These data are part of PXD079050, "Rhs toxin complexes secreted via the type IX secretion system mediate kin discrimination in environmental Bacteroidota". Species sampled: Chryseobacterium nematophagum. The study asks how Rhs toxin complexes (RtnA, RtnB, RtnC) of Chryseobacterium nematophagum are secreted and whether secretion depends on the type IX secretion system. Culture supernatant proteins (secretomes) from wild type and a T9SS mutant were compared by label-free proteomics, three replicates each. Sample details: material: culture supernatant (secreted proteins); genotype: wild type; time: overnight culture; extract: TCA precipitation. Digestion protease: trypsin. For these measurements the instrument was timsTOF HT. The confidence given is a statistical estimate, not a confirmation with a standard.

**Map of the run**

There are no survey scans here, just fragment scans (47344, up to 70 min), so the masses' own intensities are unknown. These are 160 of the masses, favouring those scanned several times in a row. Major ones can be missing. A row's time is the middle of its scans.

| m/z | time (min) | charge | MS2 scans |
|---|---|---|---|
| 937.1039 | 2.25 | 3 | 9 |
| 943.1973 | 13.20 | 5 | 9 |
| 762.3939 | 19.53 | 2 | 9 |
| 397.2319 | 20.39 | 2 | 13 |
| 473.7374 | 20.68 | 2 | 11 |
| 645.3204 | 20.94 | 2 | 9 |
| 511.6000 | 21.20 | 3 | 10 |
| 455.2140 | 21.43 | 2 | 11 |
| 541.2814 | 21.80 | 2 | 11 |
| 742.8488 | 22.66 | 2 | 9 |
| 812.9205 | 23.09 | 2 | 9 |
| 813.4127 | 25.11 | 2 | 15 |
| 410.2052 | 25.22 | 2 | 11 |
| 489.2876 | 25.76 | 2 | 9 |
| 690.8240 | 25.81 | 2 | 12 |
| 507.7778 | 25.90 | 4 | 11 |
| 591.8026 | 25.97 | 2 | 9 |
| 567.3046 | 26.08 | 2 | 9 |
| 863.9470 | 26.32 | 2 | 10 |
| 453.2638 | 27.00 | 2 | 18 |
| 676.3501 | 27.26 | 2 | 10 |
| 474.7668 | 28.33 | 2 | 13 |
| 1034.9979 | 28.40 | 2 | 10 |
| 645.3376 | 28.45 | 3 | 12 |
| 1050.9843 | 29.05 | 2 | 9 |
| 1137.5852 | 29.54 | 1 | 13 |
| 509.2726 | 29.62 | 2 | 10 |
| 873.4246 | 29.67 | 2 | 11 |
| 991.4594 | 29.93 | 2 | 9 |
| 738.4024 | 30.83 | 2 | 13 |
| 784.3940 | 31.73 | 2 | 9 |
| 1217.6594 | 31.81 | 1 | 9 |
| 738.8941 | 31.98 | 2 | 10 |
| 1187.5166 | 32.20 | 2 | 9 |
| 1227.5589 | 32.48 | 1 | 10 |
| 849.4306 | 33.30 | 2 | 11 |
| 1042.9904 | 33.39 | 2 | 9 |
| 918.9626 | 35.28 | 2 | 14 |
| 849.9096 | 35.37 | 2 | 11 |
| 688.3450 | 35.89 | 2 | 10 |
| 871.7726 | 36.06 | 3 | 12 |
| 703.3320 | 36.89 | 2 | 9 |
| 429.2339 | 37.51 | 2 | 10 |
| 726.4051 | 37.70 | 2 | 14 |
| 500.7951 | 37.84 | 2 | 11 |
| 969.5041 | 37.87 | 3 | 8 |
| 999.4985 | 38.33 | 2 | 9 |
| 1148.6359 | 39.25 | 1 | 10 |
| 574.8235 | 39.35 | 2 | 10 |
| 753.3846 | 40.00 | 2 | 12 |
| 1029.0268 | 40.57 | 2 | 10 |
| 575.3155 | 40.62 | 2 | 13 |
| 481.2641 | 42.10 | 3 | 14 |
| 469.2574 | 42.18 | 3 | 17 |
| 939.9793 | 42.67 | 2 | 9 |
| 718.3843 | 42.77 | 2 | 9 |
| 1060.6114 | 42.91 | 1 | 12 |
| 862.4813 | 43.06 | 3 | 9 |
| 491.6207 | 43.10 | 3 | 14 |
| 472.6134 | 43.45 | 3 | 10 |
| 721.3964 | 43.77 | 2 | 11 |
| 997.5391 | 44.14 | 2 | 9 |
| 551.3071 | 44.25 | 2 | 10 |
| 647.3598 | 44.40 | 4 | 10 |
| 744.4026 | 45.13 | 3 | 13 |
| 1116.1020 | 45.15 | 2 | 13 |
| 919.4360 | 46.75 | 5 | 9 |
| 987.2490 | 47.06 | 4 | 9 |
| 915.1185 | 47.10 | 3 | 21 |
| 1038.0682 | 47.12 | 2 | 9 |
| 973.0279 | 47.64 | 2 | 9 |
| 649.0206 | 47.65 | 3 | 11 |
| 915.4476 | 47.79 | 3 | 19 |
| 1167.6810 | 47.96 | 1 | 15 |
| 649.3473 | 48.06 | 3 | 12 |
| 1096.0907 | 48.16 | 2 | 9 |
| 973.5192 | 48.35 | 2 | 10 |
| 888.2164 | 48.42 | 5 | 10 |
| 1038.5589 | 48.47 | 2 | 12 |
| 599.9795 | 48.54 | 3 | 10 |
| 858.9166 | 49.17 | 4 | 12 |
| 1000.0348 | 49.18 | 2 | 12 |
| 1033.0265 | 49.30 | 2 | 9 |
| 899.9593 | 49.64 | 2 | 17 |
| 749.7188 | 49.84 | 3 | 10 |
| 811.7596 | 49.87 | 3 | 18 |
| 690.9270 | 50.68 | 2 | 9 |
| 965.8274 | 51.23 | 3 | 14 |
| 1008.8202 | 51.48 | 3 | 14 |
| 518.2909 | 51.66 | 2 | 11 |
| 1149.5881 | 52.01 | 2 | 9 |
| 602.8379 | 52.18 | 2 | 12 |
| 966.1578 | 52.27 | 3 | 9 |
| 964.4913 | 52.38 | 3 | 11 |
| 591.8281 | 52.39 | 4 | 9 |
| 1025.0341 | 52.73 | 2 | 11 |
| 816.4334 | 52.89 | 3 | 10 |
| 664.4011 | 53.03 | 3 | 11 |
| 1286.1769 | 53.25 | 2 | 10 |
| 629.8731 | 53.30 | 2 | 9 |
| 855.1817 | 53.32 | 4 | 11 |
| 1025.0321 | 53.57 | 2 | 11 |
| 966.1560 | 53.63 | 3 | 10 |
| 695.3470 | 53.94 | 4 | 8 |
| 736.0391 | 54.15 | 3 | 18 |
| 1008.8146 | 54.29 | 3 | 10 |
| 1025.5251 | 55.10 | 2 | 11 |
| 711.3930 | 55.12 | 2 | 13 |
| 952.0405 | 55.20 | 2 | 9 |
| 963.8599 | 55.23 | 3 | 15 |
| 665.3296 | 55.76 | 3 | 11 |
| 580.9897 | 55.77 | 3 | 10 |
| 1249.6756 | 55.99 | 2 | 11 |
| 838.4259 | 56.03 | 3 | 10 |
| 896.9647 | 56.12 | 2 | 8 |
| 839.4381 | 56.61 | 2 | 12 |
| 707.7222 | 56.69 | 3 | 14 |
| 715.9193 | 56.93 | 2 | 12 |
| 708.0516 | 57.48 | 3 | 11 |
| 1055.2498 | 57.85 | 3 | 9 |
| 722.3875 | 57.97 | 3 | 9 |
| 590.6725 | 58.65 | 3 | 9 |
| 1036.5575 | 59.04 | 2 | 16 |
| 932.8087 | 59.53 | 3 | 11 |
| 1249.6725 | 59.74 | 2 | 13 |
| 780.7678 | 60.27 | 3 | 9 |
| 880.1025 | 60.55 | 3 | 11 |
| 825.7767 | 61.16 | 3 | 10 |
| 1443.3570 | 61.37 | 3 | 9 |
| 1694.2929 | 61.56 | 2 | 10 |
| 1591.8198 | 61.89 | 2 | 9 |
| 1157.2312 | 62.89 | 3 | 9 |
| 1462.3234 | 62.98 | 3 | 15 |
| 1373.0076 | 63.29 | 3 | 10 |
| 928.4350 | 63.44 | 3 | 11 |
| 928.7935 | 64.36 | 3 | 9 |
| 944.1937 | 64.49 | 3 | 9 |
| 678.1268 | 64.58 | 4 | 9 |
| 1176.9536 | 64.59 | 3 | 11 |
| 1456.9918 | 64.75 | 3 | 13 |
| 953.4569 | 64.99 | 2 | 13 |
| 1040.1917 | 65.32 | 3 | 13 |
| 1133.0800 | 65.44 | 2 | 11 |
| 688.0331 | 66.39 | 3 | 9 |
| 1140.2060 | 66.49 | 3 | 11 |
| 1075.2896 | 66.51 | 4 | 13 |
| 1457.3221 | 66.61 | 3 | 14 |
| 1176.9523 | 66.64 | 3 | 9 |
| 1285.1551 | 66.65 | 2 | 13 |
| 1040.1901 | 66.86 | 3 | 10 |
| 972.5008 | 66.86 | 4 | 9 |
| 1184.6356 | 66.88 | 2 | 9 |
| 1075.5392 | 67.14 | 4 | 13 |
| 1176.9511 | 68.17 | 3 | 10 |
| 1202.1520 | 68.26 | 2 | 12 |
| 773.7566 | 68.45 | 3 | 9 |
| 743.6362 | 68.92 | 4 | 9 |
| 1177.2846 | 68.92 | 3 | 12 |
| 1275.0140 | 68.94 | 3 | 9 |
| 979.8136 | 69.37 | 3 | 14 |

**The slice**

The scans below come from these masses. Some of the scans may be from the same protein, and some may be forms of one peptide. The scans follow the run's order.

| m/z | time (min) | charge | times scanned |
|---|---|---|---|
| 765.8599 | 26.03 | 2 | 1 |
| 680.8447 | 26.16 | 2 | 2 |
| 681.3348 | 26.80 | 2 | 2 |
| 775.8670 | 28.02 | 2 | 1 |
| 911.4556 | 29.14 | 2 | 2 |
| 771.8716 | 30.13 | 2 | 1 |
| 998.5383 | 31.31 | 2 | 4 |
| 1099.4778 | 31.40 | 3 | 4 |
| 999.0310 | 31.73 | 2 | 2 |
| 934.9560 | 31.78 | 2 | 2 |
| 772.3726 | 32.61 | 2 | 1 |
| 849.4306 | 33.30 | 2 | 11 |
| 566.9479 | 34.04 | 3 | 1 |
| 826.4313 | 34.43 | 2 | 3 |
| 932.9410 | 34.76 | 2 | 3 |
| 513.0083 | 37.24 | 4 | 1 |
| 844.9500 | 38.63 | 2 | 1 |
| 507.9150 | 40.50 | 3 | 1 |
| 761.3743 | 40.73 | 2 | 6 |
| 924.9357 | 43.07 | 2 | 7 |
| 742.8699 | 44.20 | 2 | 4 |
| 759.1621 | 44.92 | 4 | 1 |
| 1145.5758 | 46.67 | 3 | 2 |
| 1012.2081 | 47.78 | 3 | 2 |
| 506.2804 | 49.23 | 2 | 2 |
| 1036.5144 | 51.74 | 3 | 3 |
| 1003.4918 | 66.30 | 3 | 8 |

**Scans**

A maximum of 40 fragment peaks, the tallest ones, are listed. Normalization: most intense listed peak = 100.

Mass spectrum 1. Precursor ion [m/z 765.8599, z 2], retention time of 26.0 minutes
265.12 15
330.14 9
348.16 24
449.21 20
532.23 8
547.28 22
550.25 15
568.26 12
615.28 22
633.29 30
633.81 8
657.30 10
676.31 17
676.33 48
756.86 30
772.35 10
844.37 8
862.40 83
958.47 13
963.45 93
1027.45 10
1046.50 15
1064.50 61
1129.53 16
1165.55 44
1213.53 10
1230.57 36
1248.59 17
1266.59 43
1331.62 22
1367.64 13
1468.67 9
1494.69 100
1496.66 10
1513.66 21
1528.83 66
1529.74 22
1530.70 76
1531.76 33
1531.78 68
Sequence: YTTTTTWENNATK (confidence 99%)
What each peak is: 547.28 y5; 676.33 y6; 862.40 y7; 963.45 y8; 1064.50 y9; 1165.55 y10; 1266.59 y11; 633.81 y11 2+; 1367.64 y12; 265.12 b2; 568.26 b5; 1046.50 y9-H2O; 1248.59 y11-H2O; 348.16 b3-H2O; 449.21 b4-H2O; 550.25 b5-H2O; 756.86 p-H2O 2+; 1530.70 p

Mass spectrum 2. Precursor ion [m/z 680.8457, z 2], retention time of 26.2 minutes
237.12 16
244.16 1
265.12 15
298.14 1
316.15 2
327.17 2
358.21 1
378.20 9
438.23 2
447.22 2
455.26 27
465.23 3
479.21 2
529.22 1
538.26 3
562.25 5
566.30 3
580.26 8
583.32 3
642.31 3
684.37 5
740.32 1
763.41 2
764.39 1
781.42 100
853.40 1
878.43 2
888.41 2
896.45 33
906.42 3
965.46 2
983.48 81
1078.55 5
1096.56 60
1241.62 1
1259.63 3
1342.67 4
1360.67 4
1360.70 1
Sequence: TYLSDPTQPNPK (confidence 99%)
What each peak is: 244.16 y2; 358.21 y3; 455.26 y4; 583.32 y5; 684.37 y6; 781.42 y7; 896.45 y8; 983.48 y9; 1096.56 y10; 1259.63 y11; 265.12 b2; 378.20 b3; 465.23 b4; 580.26 b5; 906.42 b8; 438.23 y4-NH3; 566.30 y5-NH3; 763.41 y7-H2O; 764.39 y7-NH3; 878.43 y8-H2O; 965.46 y9-H2O; 1078.55 y10-H2O; 1241.62 y11-H2O; 447.22 b4-H2O; 562.25 b5-H2O; 888.41 b8-H2O; 237.12 a2; 1360.67 p; 298.14 LSD-H2O internal; 316.15 LSD internal; 327.17 PTQ internal; 479.21 YLSD internal; 538.26 PTQPN internal

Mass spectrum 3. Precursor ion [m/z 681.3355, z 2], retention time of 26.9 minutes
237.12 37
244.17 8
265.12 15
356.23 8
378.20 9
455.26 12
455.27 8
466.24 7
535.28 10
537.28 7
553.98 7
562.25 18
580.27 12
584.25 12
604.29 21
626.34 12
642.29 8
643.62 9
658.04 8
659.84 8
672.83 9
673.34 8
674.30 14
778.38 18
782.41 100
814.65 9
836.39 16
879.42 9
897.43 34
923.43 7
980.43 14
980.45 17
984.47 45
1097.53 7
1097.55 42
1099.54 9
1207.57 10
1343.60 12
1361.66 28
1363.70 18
Relative to scan 2, the neutral mass is about 0.98 Da heavier. Shared peaks include that scan's b2, b3, b5, y2 and y4. Moved by the same mass: that scan's y7 to 782.41, y8 to 897.43, y9 to 984.47, y10 to 1097.55.
Sequence: TYLSDPTQ[+0.9840]PNPK (confidence 95%)
What each peak is: 244.17 y2; 455.26 y4; 782.41 y7; 897.43 y8; 984.47 y9; 1097.55 y10; 265.12 b2; 378.20 b3; 580.27 b5; 879.42 y8-H2O; 562.25 b5-H2O; 237.12 a2; 672.83 p-NH3 2+; 1361.66 p

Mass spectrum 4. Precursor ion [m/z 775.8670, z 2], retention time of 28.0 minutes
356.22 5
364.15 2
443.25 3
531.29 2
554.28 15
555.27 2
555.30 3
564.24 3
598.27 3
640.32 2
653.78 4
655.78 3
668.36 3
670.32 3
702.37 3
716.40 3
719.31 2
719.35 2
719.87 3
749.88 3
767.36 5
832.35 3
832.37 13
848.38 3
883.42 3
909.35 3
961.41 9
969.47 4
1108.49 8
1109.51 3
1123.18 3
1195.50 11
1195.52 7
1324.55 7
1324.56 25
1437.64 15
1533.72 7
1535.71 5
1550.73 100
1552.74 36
Sequence: IIESFEYDHQNR (confidence 99%)
What each peak is: 554.28 y4; 832.37 y6; 961.41 y7; 1108.49 y8; 1195.52 y9; 598.27 y9 2+; 1324.55 y10; 1437.64 y11; 356.22 b3; 443.25 b4; 719.35 b6; 653.78 y10-H2O 2+; 767.36 p-NH3 2+; 1550.73 p; 364.15 ESF internal

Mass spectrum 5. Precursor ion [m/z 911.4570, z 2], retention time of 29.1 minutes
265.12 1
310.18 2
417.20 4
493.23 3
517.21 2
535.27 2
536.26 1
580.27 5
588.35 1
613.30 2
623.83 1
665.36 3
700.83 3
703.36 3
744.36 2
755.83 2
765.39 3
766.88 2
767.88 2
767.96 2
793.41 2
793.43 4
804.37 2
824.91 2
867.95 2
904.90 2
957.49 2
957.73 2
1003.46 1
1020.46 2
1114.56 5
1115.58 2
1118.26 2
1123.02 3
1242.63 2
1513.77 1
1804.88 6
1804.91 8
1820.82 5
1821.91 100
Sequence: SSIEYKGTYGANQLYK (confidence 99%)
What each peak is: 310.18 y2; 665.36 y5; 793.43 y7; 1114.56 y10; 1242.63 y11; 703.36 y12 2+; 767.88 y13 2+; 867.95 y15 2+; 417.20 b4; 580.27 b5; 765.39 b7; 1821.91 p

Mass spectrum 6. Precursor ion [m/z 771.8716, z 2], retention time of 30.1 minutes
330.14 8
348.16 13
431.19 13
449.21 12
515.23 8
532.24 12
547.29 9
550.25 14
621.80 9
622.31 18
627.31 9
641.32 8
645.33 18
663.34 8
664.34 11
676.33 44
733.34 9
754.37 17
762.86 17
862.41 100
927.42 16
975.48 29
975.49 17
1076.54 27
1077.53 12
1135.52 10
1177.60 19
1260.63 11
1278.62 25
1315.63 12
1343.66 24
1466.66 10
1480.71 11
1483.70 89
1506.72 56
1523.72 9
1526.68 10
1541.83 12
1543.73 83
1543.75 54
Sequence: YTTTTIWENNATK (confidence 99%)
What each peak is: 547.29 y5; 676.33 y6; 862.41 y7; 975.49 y8; 1076.54 y9; 1177.60 y10; 1278.62 y11; 1260.63 y11-H2O; 348.16 b3-H2O; 449.21 b4-H2O; 550.25 b5-H2O; 663.34 b6-H2O

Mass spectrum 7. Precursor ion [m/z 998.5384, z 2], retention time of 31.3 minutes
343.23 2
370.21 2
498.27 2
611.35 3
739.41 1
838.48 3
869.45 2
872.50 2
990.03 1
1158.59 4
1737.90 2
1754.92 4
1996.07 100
Sequence: LQQQIQVGNDWTNKPVK (confidence 50%); else IQQQIQVGNDWTNKPVK (confidence 50%)
These differ only by I and L, which have the same mass.
What each peak is for the leading candidate: 343.23 y3; 872.50 y7; 1158.59 y10; 1754.92 y15; 370.21 b3; 498.27 b4; 611.35 b5; 739.41 b6; 838.48 b7; 1737.90 y15-NH3; 869.45 y15-NH3 2+; 1996.07 p

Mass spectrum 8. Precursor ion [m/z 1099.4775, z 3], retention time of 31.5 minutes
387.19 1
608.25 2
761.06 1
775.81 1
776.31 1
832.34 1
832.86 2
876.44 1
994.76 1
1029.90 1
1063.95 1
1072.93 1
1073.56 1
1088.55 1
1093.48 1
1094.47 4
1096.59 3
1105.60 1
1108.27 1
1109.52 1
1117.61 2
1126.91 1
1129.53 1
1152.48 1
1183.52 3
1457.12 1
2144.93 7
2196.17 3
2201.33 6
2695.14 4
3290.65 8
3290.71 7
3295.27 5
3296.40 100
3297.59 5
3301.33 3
Sequence: VTDASQNTDGYPGGGSVIGYDNNGNM[+15.9949]ISHPDK (confidence 55%); else VTDASQNTDGYPGGGNVIGYDNNGNMTSHPDK via the M+1 peak (confidence 5%)
Different peptides fit this precursor.
What each peak is for the leading candidate: 2144.93 y21; 2695.14 y26; 387.19 b4; 1152.48 b11; 1093.48 p-H2O 3+

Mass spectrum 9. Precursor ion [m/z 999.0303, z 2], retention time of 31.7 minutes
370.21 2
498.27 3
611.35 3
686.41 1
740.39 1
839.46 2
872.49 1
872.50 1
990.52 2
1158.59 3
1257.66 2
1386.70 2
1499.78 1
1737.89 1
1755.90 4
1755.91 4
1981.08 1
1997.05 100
Sequence: LQQQIQ[+0.9840]VGNDWTNKPVK (confidence 85%); else IQQQIQ[+0.9840]VGNDWTNKPVK (confidence 10%)
These differ only by I and L, which have the same mass.
What each peak is for the leading candidate: 686.41 y6; 872.50 y7; 1158.59 y10; 1257.66 y11; 1386.70 y12; 1499.78 y13; 1755.90 y15; 370.21 b3; 498.27 b4; 611.35 b5; 740.39 b6; 839.46 b7; 1737.89 y15-H2O; 990.52 p-NH3 2+; 1997.05 p

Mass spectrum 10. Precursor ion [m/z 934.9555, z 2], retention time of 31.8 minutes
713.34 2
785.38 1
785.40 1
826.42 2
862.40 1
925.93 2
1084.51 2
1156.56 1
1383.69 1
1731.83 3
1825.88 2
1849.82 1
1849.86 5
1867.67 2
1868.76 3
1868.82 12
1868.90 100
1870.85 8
Sequence: HQGYNILSGNPSYQYK (confidence 90%)
What each peak is: 785.38 y6; 1156.56 y10; 1383.69 y12; 1731.83 y15; 713.34 b6; 826.42 b7; 1084.51 b10; 1868.90 p

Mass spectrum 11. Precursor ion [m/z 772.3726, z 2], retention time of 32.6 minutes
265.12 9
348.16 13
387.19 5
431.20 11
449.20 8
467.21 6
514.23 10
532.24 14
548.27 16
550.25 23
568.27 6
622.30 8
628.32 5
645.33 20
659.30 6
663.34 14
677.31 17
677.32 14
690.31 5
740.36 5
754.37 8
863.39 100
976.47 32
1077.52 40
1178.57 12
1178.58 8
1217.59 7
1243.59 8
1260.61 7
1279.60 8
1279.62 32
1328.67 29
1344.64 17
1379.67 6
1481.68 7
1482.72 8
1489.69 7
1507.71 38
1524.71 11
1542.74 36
Relative to scan 6, the neutral mass is about 1.00 Da heavier. Shifted by that mass: scan 6's y7 to 863.39, y8 to 976.47, y9 to 1077.52, y11 to 1279.62.
Sequence: YTTTTIWEN[+0.9840]NATK (confidence 50%); else YTTTTIWENN[+0.9840]ATK (confidence 45%)
These differ only in where the modification sits.
What each peak is for the leading candidate: 548.27 y5; 677.31 y6; 863.39 y7; 976.47 y8; 1077.52 y9; 1178.57 y10; 1279.62 y11; 265.12 b2; 467.21 b4; 568.27 b5; 659.30 y6-H2O; 348.16 b3-H2O; 449.20 b4-H2O; 550.25 b5-H2O; 663.34 b6-H2O

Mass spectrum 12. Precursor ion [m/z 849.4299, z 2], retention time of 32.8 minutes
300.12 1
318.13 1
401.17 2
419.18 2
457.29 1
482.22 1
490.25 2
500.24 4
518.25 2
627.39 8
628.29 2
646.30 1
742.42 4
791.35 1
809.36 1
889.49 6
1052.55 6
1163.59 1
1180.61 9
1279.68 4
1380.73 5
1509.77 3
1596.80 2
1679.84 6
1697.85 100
Sequence: TSETVQYFDGLGRPK (confidence 99%)
What each peak is: 457.29 y4; 627.39 y6; 742.42 y7; 889.49 y8; 1052.55 y9; 1180.61 y10; 1279.68 y11; 1380.73 y12; 1509.77 y13; 1596.80 y14; 318.13 b3; 419.18 b4; 518.25 b5; 646.30 b6; 809.36 b7; 1163.59 y10-NH3; 300.12 b3-H2O; 401.17 b4-H2O; 500.24 b5-H2O; 628.29 b6-H2O; 791.35 b7-H2O; 490.25 a5; 1697.85 p

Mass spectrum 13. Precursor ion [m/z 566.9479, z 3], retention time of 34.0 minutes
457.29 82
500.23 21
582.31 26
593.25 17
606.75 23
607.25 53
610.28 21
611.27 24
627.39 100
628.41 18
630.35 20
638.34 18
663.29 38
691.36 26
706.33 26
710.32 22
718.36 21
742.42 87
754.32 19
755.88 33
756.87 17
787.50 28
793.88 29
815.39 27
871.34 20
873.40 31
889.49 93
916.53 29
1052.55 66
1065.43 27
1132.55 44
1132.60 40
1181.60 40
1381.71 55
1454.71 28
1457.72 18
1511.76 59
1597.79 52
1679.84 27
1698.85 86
Compared with scan 12, the neutral mass is about 0.98 Da heavier. The peaks in common include that scan's y4, y6, y7, y8 and y9. Shifted by that mass: that scan's y10 to 1181.60, y12 to 1381.71, y14 to 1597.79.
Sequence: TSETVQ[+0.9840]YFDGLGRPK (confidence 99%)
What each peak is: 457.29 y4; 627.39 y6; 742.42 y7; 889.49 y8; 1052.55 y9; 1181.60 y10; 1381.71 y12; 691.36 y12 2+; 755.88 y13 2+; 1597.79 y14; 500.23 b5-H2O

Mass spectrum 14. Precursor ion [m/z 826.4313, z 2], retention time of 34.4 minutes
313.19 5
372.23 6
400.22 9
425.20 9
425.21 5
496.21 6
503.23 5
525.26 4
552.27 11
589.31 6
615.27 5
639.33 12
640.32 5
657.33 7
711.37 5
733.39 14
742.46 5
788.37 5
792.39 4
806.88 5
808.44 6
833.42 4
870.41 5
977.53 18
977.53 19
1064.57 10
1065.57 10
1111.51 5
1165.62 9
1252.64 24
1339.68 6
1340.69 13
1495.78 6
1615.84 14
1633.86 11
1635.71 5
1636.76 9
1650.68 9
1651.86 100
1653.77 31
Sequence: VGGVSSTSPIQTIDYK (confidence 99%)
What each peak is: 425.20 y3; 639.33 y5; 977.53 y8; 1064.57 y9; 1165.62 y10; 1252.64 y11; 1339.68 y12; 1495.78 y14; 313.19 b4; 400.22 b5; 711.37 y13-NH3 2+; 657.33 b8-H2O; 1651.86 p; 1065.57 y9 isotope

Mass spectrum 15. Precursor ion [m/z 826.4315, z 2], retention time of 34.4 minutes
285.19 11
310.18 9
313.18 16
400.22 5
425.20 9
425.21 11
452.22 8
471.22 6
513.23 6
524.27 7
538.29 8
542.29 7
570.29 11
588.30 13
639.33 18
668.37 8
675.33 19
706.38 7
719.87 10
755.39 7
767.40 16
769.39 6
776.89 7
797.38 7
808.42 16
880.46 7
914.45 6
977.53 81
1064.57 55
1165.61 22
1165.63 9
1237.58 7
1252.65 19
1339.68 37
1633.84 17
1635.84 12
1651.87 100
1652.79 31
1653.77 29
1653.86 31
Same precursor as scan 14 and at about the same time. Shared peaks include scan 14's b5, y3, y5, y8, y9, y10, y11 and y12.
Sequence: VGGVSSTSPIQTIDYK (confidence 99%)
What each peak is: 310.18 y2; 425.20 y3; 538.29 y4; 639.33 y5; 767.40 y6; 880.46 y7; 977.53 y8; 1064.57 y9; 1165.61 y10; 1252.65 y11; 1339.68 y12; 719.87 y13 2+; 776.89 y15 2+; 313.18 b4; 400.22 b5; 588.30 b7; 675.33 b8; 524.27 y9-NH3 2+; 570.29 b7-H2O; 285.19 a4

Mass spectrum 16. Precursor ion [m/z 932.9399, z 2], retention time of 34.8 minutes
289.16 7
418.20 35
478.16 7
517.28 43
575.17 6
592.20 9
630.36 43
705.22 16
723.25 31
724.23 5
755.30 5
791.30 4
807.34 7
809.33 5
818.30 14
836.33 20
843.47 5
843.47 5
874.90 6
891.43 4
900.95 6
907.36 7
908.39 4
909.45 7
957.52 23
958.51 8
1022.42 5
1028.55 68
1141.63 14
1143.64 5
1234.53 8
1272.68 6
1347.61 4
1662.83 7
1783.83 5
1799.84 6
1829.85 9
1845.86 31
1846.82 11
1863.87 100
Sequence: SDM[+15.9949]QNMIANNVIVENR via the M+1 peak (confidence 90%)
What each peak is: 289.16 y2; 418.20 y3; 517.28 y4; 630.36 y5; 843.47 y7; 957.52 y8; 1028.55 y9; 1141.63 y10; 1272.68 y11; 478.16 b4; 592.20 b5; 723.25 b6; 836.33 b7; 907.36 b8; 1234.53 b11; 1347.61 b12; 575.17 b5-NH3; 1863.87 p

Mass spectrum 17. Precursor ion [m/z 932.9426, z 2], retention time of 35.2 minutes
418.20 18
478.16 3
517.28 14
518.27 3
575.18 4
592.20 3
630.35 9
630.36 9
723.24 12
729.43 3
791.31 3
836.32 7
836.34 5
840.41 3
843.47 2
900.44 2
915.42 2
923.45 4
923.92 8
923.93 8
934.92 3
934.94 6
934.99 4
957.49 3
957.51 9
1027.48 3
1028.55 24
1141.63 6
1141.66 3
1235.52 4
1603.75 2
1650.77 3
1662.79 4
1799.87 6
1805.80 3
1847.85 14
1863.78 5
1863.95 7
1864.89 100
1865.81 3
Sequence: SDM[+15.9949]QNMIANNVIVENR via the M+1 peak (confidence 90%)
What each peak is: 418.20 y3; 517.28 y4; 630.35 y5; 729.43 y6; 843.47 y7; 957.51 y8; 1028.55 y9; 1141.63 y10; 478.16 b4; 592.20 b5; 723.24 b6; 836.32 b7; 575.18 b5-NH3; 900.44 p-CH4SO 2+; 923.92 p-NH3 2+

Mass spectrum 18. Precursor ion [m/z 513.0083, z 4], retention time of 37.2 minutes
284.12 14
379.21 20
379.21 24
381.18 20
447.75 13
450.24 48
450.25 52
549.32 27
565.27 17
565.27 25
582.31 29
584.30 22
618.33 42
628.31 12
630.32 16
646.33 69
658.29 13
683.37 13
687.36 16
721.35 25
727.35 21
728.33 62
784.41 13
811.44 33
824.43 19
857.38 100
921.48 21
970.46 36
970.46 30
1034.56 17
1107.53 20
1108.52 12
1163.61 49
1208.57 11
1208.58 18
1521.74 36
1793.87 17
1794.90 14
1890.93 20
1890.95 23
Sequence: ASPSGKDVVTHIEYDAFGR (confidence 99%)
What each peak is: 379.21 y3; 450.24 y4; 565.27 y5; 728.33 y6; 857.38 y7; 970.46 y8; 1107.53 y9; 1208.57 y10; 1521.74 y13; 1793.87 y16; 1890.93 y17; 824.43 b9-NH3; 584.30 PSGKDV internal

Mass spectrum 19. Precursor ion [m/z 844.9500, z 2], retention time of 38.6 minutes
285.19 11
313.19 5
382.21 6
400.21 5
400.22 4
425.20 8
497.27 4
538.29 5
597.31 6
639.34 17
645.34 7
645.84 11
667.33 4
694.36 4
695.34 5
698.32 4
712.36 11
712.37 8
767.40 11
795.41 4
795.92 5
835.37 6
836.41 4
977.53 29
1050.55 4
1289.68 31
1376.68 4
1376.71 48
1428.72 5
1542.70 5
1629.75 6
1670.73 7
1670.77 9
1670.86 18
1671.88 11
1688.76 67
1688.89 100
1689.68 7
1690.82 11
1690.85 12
Sequence: VGGVSPTNPIQTIDYK (confidence 99%)
What each peak is: 425.20 y3; 538.29 y4; 639.34 y5; 767.40 y6; 977.53 y8; 1289.68 y11; 645.34 y11 2+; 1376.71 y12; 795.41 y15 2+; 313.19 b4; 400.22 b5; 497.27 b6; 712.36 b8; 1050.55 b11; 382.21 b5-H2O; 694.36 b8-H2O; 695.34 b8-NH3; 285.19 a4; 1688.89 p; 645.84 y11 2+ isotope; 795.92 y15 2+ isotope

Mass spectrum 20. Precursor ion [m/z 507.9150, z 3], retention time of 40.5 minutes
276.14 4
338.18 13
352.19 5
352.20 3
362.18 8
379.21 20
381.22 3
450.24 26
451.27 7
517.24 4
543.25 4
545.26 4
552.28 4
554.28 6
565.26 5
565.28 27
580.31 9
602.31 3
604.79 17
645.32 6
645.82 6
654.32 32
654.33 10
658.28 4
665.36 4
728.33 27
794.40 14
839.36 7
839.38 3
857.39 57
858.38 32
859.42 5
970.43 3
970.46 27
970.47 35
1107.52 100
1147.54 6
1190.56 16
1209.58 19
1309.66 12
Relative to scan 18, this peptide measures about 527.28 Da lighter. Recurring here: scan 18's y3, y4, y5, y6, y7, y8 and y9.
Sequence: DVVTHIEYDAFGR (confidence 99%)
What each peak is: 379.21 y3; 450.24 y4; 565.28 y5; 728.33 y6; 857.39 y7; 970.46 y8; 1107.52 y9; 604.79 y10 2+; 654.32 y11 2+; 552.28 b5; 665.36 b6; 794.40 b7; 362.18 y3-NH3; 839.36 y7-H2O; 545.26 y9-H2O 2+; 1190.56 y10-H2O; 645.32 y11-H2O 2+; 645.82 y11-NH3 2+; 338.18 VTH internal; 451.27 VTHI internal

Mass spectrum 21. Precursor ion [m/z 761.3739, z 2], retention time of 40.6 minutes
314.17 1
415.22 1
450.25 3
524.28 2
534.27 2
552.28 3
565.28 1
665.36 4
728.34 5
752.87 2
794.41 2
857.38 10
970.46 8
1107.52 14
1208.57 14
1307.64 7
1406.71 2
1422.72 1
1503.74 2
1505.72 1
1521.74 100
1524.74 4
The same neutral mass as scan 20, in a different charge state and at about the same time. The peaks in common include that scan's b6, b7, y4, y5, y6, y7, y8 and y9.
Sequence: DVVTHIEYDAFGR (confidence 99%)
What each peak is: 450.25 y4; 565.28 y5; 728.34 y6; 857.38 y7; 970.46 y8; 1107.52 y9; 1208.57 y10; 1307.64 y11; 1406.71 y12; 314.17 b3; 415.22 b4; 552.28 b5; 665.36 b6; 794.41 b7; 534.27 b5-H2O; 524.28 a5; 752.87 p-NH3 2+; 1521.74 p

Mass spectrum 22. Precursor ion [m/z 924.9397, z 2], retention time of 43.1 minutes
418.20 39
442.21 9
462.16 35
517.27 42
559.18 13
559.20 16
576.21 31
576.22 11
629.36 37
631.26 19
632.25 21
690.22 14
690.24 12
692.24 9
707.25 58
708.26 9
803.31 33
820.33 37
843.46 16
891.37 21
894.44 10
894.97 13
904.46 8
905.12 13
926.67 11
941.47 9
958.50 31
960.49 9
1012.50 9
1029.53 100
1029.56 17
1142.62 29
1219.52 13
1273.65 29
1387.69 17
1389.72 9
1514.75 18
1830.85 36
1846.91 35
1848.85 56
Sequence: SDMQNMIANNVIVENR via the M+1 peak (confidence 90%)
What each peak is: 418.20 y3; 517.27 y4; 843.46 y7; 1514.75 y13; 462.16 b4; 576.21 b5; 707.25 b6; 820.33 b7; 891.37 b8; 559.18 b5-NH3; 690.22 b6-NH3; 803.31 b7-NH3

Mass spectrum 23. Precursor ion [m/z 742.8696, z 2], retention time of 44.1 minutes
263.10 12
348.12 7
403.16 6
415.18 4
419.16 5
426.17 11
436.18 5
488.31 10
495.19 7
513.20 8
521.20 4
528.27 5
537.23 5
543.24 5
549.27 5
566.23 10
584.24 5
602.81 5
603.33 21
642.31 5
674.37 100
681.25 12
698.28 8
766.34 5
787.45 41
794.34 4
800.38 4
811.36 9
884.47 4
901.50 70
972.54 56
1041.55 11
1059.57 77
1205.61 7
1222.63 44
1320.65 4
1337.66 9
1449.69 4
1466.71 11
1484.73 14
Sequence: FDYSANIADEVIK (confidence 99%)
What each peak is: 488.31 y4; 603.33 y5; 674.37 y6; 787.45 y7; 901.50 y8; 972.54 y9; 1059.57 y10; 1222.63 y11; 1337.66 y12; 263.10 b2; 426.17 b3; 513.20 b4; 584.24 b5; 698.28 b6; 811.36 b7; 884.47 y8-NH3; 1041.55 y10-H2O; 1205.61 y11-NH3; 602.81 y11-H2O 2+; 495.19 b4-H2O; 566.23 b5-H2O; 681.25 b6-NH3; 794.34 b7-NH3; 1484.73 p; 415.18 ADEV internal; 436.18 YSAN internal

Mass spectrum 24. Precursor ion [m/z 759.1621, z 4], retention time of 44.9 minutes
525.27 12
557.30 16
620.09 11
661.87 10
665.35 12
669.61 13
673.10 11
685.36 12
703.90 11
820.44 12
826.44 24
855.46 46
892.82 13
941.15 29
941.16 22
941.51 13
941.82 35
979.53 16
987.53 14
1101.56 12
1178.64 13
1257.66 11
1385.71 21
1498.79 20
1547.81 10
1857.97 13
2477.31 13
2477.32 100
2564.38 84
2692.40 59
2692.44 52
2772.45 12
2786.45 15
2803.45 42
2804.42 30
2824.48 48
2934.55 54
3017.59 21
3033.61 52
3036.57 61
Sequence: VLEQSPLDRLQQQIQVGNDWTNKPVK (confidence 90%)
What each peak is: 987.53 y8; 1101.56 y9; 1257.66 y11; 1385.71 y12; 1498.79 y13; 2477.32 y21; 826.44 y21 3+; 2564.38 y22; 855.46 y22 3+; 2692.40 y23; 941.15 y24 3+; 2934.55 y25; 557.30 b5; 2803.45 y24-H2O; 2804.42 y24-NH3; 3033.61 p

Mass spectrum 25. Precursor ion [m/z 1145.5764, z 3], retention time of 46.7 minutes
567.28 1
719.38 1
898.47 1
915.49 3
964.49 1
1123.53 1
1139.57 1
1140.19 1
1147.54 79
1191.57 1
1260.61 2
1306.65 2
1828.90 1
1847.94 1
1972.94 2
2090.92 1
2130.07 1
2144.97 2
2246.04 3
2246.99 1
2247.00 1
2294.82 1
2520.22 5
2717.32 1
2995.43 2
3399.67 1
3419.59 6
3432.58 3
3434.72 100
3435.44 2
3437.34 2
Sequence: QAKDYLPVPQSSTGN[+0.9840]GAIVSNPLGNASSIYGAEK (confidence 40%); else QAKDYLPVPQ[+0.9840]SSTGNGAIVSNPLGNASSIYGAEK (confidence 10%)
These differ only in where the modification sits.
What each peak is for the leading candidate: 567.28 y5; 1306.65 y13; 1847.94 y19; 2520.22 y26; 1260.61 y26 2+; 719.38 b6; 915.49 b8; 1828.90 b18; 964.49 b19 2+; 898.47 b8-NH3; 1139.57 p-H2O 3+; 3434.72 p

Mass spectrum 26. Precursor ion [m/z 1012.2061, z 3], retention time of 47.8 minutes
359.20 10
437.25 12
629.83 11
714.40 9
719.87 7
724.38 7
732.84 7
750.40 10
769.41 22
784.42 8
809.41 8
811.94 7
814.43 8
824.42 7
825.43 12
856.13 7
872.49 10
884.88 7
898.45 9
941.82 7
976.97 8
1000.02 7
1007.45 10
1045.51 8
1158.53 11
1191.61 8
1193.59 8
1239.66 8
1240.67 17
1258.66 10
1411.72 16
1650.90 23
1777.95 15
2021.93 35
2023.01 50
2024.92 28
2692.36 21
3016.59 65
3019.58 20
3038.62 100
Sequence: VLEQSPLDRLQQQIQVGN[+0.9840]DWTNKPVK (confidence 35%); else VLEQSPLDRLQQQIQVGNDWTN[+0.9840]KPVK (confidence 10%); else VLEQSPLDRLQQQIQ[+0.9840]VGNDWTNKPVK (confidence 5%)
What each peak is for the leading candidate: 872.49 y7; 1258.66 y11; 629.83 y11 2+; 750.40 y13 2+; 814.43 y14 2+; 1239.66 y21 2+; 1411.72 y24 2+; 2692.36 b23

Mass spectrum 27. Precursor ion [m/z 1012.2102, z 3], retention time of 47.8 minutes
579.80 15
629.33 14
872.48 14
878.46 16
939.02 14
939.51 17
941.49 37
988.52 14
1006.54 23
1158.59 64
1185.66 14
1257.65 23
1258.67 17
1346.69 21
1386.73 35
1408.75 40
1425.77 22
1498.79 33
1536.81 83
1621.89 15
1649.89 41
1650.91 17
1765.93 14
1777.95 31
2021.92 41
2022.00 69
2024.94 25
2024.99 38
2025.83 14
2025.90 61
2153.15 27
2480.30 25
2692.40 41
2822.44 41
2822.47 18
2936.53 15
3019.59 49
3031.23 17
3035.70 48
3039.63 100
Against scan 24, the neutral mass is about 0.99 Da heavier. Recurring here: scan 24's y11 and y13. Shifted by that mass, divided by the ion's charge: that scan's y24 3+ to 941.49.
Sequence: VLEQSPLDRLQQ[+0.9840]QIQVGNDWTNKPVK (confidence 65%); else VLEQ[+0.9840]SPLDRLQQQIQVGNDWTNKPVK (confidence 10%); else VLEQSPLDRLQ[+0.9840]QQIQVGNDWTNKPVK (confidence 10%)
These differ only in where the modification sits.
What each peak is for the leading candidate: 1158.59 y10; 579.80 y10 2+; 1257.65 y11; 629.33 y11 2+; 1498.79 y13; 878.46 y15 2+; 2153.15 y18; 2822.44 y24; 941.49 y24 3+; 1408.75 b12; 1536.81 b13; 1649.89 b14; 1777.95 b15; 939.02 b16 2+; 2692.40 b23; 1346.69 b23 2+; 1386.73 b24-NH3 2+; 1621.89 a14; 1006.54 p-NH3 3+

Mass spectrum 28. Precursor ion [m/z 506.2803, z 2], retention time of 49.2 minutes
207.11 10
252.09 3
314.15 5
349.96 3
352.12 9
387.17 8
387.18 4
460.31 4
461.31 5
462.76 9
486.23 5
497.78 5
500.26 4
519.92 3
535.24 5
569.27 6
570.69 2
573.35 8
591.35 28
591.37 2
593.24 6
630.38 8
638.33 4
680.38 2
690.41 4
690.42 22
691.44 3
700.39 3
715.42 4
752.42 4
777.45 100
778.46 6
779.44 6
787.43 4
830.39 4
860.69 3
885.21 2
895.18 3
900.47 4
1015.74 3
Sequence: SFSVMSLIK (confidence 99%)
What each peak is: 460.31 y4; 591.35 y5; 690.42 y6; 777.45 y7; 462.76 y8 2+; 207.11 a2

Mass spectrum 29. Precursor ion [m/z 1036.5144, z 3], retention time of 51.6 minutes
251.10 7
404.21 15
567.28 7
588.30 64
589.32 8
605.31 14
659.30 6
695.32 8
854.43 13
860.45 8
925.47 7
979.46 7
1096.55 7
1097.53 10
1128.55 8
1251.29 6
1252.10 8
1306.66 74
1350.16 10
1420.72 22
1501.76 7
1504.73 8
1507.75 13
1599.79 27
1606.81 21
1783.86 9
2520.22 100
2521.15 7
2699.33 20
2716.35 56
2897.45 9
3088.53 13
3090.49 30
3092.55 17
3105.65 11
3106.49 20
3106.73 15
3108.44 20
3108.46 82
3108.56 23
Sequence: DYLPVPQSSTGNGAIVSNPLGNASSIYGAEK via the M+1 peak (confidence 90%)
What each peak is: 404.21 y4; 567.28 y5; 854.43 y8; 925.47 y9; 1096.55 y11; 605.31 y12 2+; 1306.66 y13; 1420.72 y14; 1507.75 y15; 1606.81 y16; 860.45 y17 2+; 588.30 b5; 1599.79 b16; 1783.86 b18-NH3; 251.10 a2

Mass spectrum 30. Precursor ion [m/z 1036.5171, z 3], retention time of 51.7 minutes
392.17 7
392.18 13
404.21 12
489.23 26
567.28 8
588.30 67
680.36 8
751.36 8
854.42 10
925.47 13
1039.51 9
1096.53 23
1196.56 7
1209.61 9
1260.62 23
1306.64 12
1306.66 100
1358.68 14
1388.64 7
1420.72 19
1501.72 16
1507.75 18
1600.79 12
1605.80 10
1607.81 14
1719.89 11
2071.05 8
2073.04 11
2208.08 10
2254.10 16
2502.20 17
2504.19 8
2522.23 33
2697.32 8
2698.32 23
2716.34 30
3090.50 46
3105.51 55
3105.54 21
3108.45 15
Sequence: DYLPVPQSSTGNGAIVSNPLGNASSIYGAEK via the M+1 peak (confidence 90%)
What each peak is: 404.21 y4; 567.28 y5; 680.36 y6; 854.42 y8; 925.47 y9; 1039.51 y10; 1096.53 y11; 1209.61 y12; 1306.66 y13; 1420.72 y14; 1507.75 y15; 1719.89 y17; 392.18 b3; 489.23 b4; 588.30 b5; 2502.20 y26-NH3; 2698.32 y28-NH3; 2522.23 b26-H2O

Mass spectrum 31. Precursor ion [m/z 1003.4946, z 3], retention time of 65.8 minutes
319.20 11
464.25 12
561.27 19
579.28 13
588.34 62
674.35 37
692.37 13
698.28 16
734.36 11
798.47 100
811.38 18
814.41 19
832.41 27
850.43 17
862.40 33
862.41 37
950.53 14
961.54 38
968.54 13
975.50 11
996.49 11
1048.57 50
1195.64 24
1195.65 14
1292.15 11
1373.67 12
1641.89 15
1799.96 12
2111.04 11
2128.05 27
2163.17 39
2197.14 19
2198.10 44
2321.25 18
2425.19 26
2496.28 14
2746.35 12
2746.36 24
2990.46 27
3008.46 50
Against scan 23, this peptide measures about 1523.74 Da heavier. Recurring here: scan 23's b6 and b7. Moved by the same mass: that scan's y6 to 2198.10 (y19 here), y8 to 2425.19 (y21 here), y9 to 2496.28 (y22 here), y11 to 2746.35 (y24 here).
Sequence: FDYSANIADEVIKYTTTTIWENNATK (confidence 90%)
What each peak is: 319.20 y3; 862.40 y7; 975.50 y8; 2198.10 y19; 2425.19 y21; 2496.28 y22; 1292.15 y23 2+; 2746.35 y24; 1373.67 y24 2+; 698.28 b6; 811.38 b7; 3008.46 p

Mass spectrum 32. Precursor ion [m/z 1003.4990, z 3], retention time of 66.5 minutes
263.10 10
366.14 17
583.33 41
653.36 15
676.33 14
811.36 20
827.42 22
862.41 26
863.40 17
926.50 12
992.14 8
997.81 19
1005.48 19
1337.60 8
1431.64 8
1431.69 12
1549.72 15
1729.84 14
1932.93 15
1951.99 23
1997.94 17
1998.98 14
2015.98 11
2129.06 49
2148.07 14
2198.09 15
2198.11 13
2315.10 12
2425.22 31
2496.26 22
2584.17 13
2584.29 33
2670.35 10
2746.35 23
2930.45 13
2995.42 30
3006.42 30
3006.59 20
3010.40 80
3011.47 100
The same precursor as scan 31. The peaks in common include that scan's b7, y7, y19, y21, y22 and y24.
Sequence: FDYSANIADEVIKYTTTTIWENNATK (confidence 90%)
What each peak is: 676.33 y6; 862.41 y7; 2198.09 y19; 2425.22 y21; 2496.26 y22; 2746.35 y24; 263.10 b2; 811.36 b7; 1932.93 b17; 1431.69 b25 2+; 827.42 y14-NH3 2+; 2015.98 b18-H2O; 2129.06 b19-H2O; 2315.10 b20-H2O; 997.81 p-NH3 3+

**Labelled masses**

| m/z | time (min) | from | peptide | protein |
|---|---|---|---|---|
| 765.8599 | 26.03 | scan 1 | YTTTTTWENNATK | a variant or close relative of RHS repeat-associated core domain-containing protein (A0A3M7L9P9) |
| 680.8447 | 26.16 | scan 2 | TYLSDPTQPNPK | RHS repeat-associated core domain-containing protein (A0A3M7L9P9) |
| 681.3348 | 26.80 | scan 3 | TYLSDPTQ[+0.9840]PNPK | RHS repeat-associated core domain-containing protein (A0A3M7L9P9) |
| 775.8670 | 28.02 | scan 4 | IIESFEYDHQNR | a variant or close relative of RHS repeat-associated core domain-containing protein (A0A3M7L9P9) |
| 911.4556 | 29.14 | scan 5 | SSIEYKGTYGANQLYK | RHS repeat-associated core domain-containing protein (A0A3M7L9P9) |
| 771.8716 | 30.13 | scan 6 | YTTTTIWENNATK | RHS repeat-associated core domain-containing protein (A0A3M7L9P9) |
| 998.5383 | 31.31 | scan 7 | LQQQIQVGNDWTNKPVK (I or L uncertain) | RHS repeat-associated core domain-containing protein (A0A3M7L9P9) |
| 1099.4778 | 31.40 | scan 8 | VTDASQNTDGYPGGGSVIGYDNNGNM[+15.9949]ISHPDK (uncertain) | a variant or close relative of RHS repeat-associated core domain-containing protein (A0A3M7L9P9), if the peptide is right |
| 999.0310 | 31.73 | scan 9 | LQQQIQ[+0.9840]VGNDWTNKPVK | RHS repeat-associated core domain-containing protein (A0A3M7L9P9) |
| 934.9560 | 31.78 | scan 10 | HQGYNILSGNPSYQYK | a variant or close relative of RHS repeat-associated core domain-containing protein (A0A3M7L9P9) |
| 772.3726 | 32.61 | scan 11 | YTTTTIWEN[+0.9840]NATK (site uncertain) | RHS repeat-associated core domain-containing protein (A0A3M7L9P9) |
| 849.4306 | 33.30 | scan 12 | TSETVQYFDGLGRPK | RHS repeat-associated core domain-containing protein (A0A3M7L9P9) |
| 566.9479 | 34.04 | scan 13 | TSETVQ[+0.9840]YFDGLGRPK | RHS repeat-associated core domain-containing protein (A0A3M7L9P9) |
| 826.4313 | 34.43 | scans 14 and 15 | VGGVSSTSPIQTIDYK | a variant or close relative of RHS repeat-associated core domain-containing protein (A0A3M7L9P9) |
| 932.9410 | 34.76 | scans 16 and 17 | SDM[+15.9949]QNMIANNVIVENR via the M+1 peak | RHS repeat-associated core domain-containing protein (A0A3M7L9P9) |
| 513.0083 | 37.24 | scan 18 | ASPSGKDVVTHIEYDAFGR | RHS repeat-associated core domain-containing protein (A0A3M7L9P9) |
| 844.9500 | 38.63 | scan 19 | VGGVSPTNPIQTIDYK | a variant or close relative of RHS repeat-associated core domain-containing protein (A0A3M7L9P9) |
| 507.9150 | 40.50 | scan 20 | DVVTHIEYDAFGR | RHS repeat-associated core domain-containing protein (A0A3M7L9P9) |
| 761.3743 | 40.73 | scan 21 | DVVTHIEYDAFGR | RHS repeat-associated core domain-containing protein (A0A3M7L9P9) |
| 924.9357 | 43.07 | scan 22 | SDMQNMIANNVIVENR via the M+1 peak | RHS repeat-associated core domain-containing protein (A0A3M7L9P9) |
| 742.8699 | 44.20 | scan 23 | FDYSANIADEVIK | RHS repeat-associated core domain-containing protein (A0A3M7L9P9) |
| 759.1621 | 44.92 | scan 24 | VLEQSPLDRLQQQIQVGNDWTNKPVK | RHS repeat-associated core domain-containing protein (A0A3M7L9P9) |
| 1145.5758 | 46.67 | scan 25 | QAKDYLPVPQSSTGN[+0.9840]GAIVSNPLGNASSIYGAEK (only a guess) | RHS repeat-associated core domain-containing protein (A0A3M7L9P9), if the peptide is right |
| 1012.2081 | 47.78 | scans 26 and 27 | VLEQSPLDRLQQ[+0.9840]QIQVGNDWTNKPVK (site uncertain) | RHS repeat-associated core domain-containing protein (A0A3M7L9P9) |
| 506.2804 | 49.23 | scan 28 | SFSVMSLIK | a variant or close relative of RHS repeat-associated core domain-containing protein (A0A3M7L9P9) |
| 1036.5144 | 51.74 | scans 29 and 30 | DYLPVPQSSTGNGAIVSNPLGNASSIYGAEK via the M+1 peak | RHS repeat-associated core domain-containing protein (A0A3M7L9P9) |
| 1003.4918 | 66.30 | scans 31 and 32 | FDYSANIADEVIKYTTTTIWENNATK | RHS repeat-associated core domain-containing protein (A0A3M7L9P9) |

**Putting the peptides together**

- Scans 1, 2, 3, 4, 5, 6, 7, 9, 10, 11, 12, 13, 14, 15, 16, 17, 18, 19, 20, 21, 22, 23, 24, 27, 28, 29, 30, 31 and 32: 18 peptides of RHS repeat-associated core domain-containing protein (D1632_15395, A0A3M7L9P9) or of its close relatives. Scans 8, 25 and 26 may belong here too.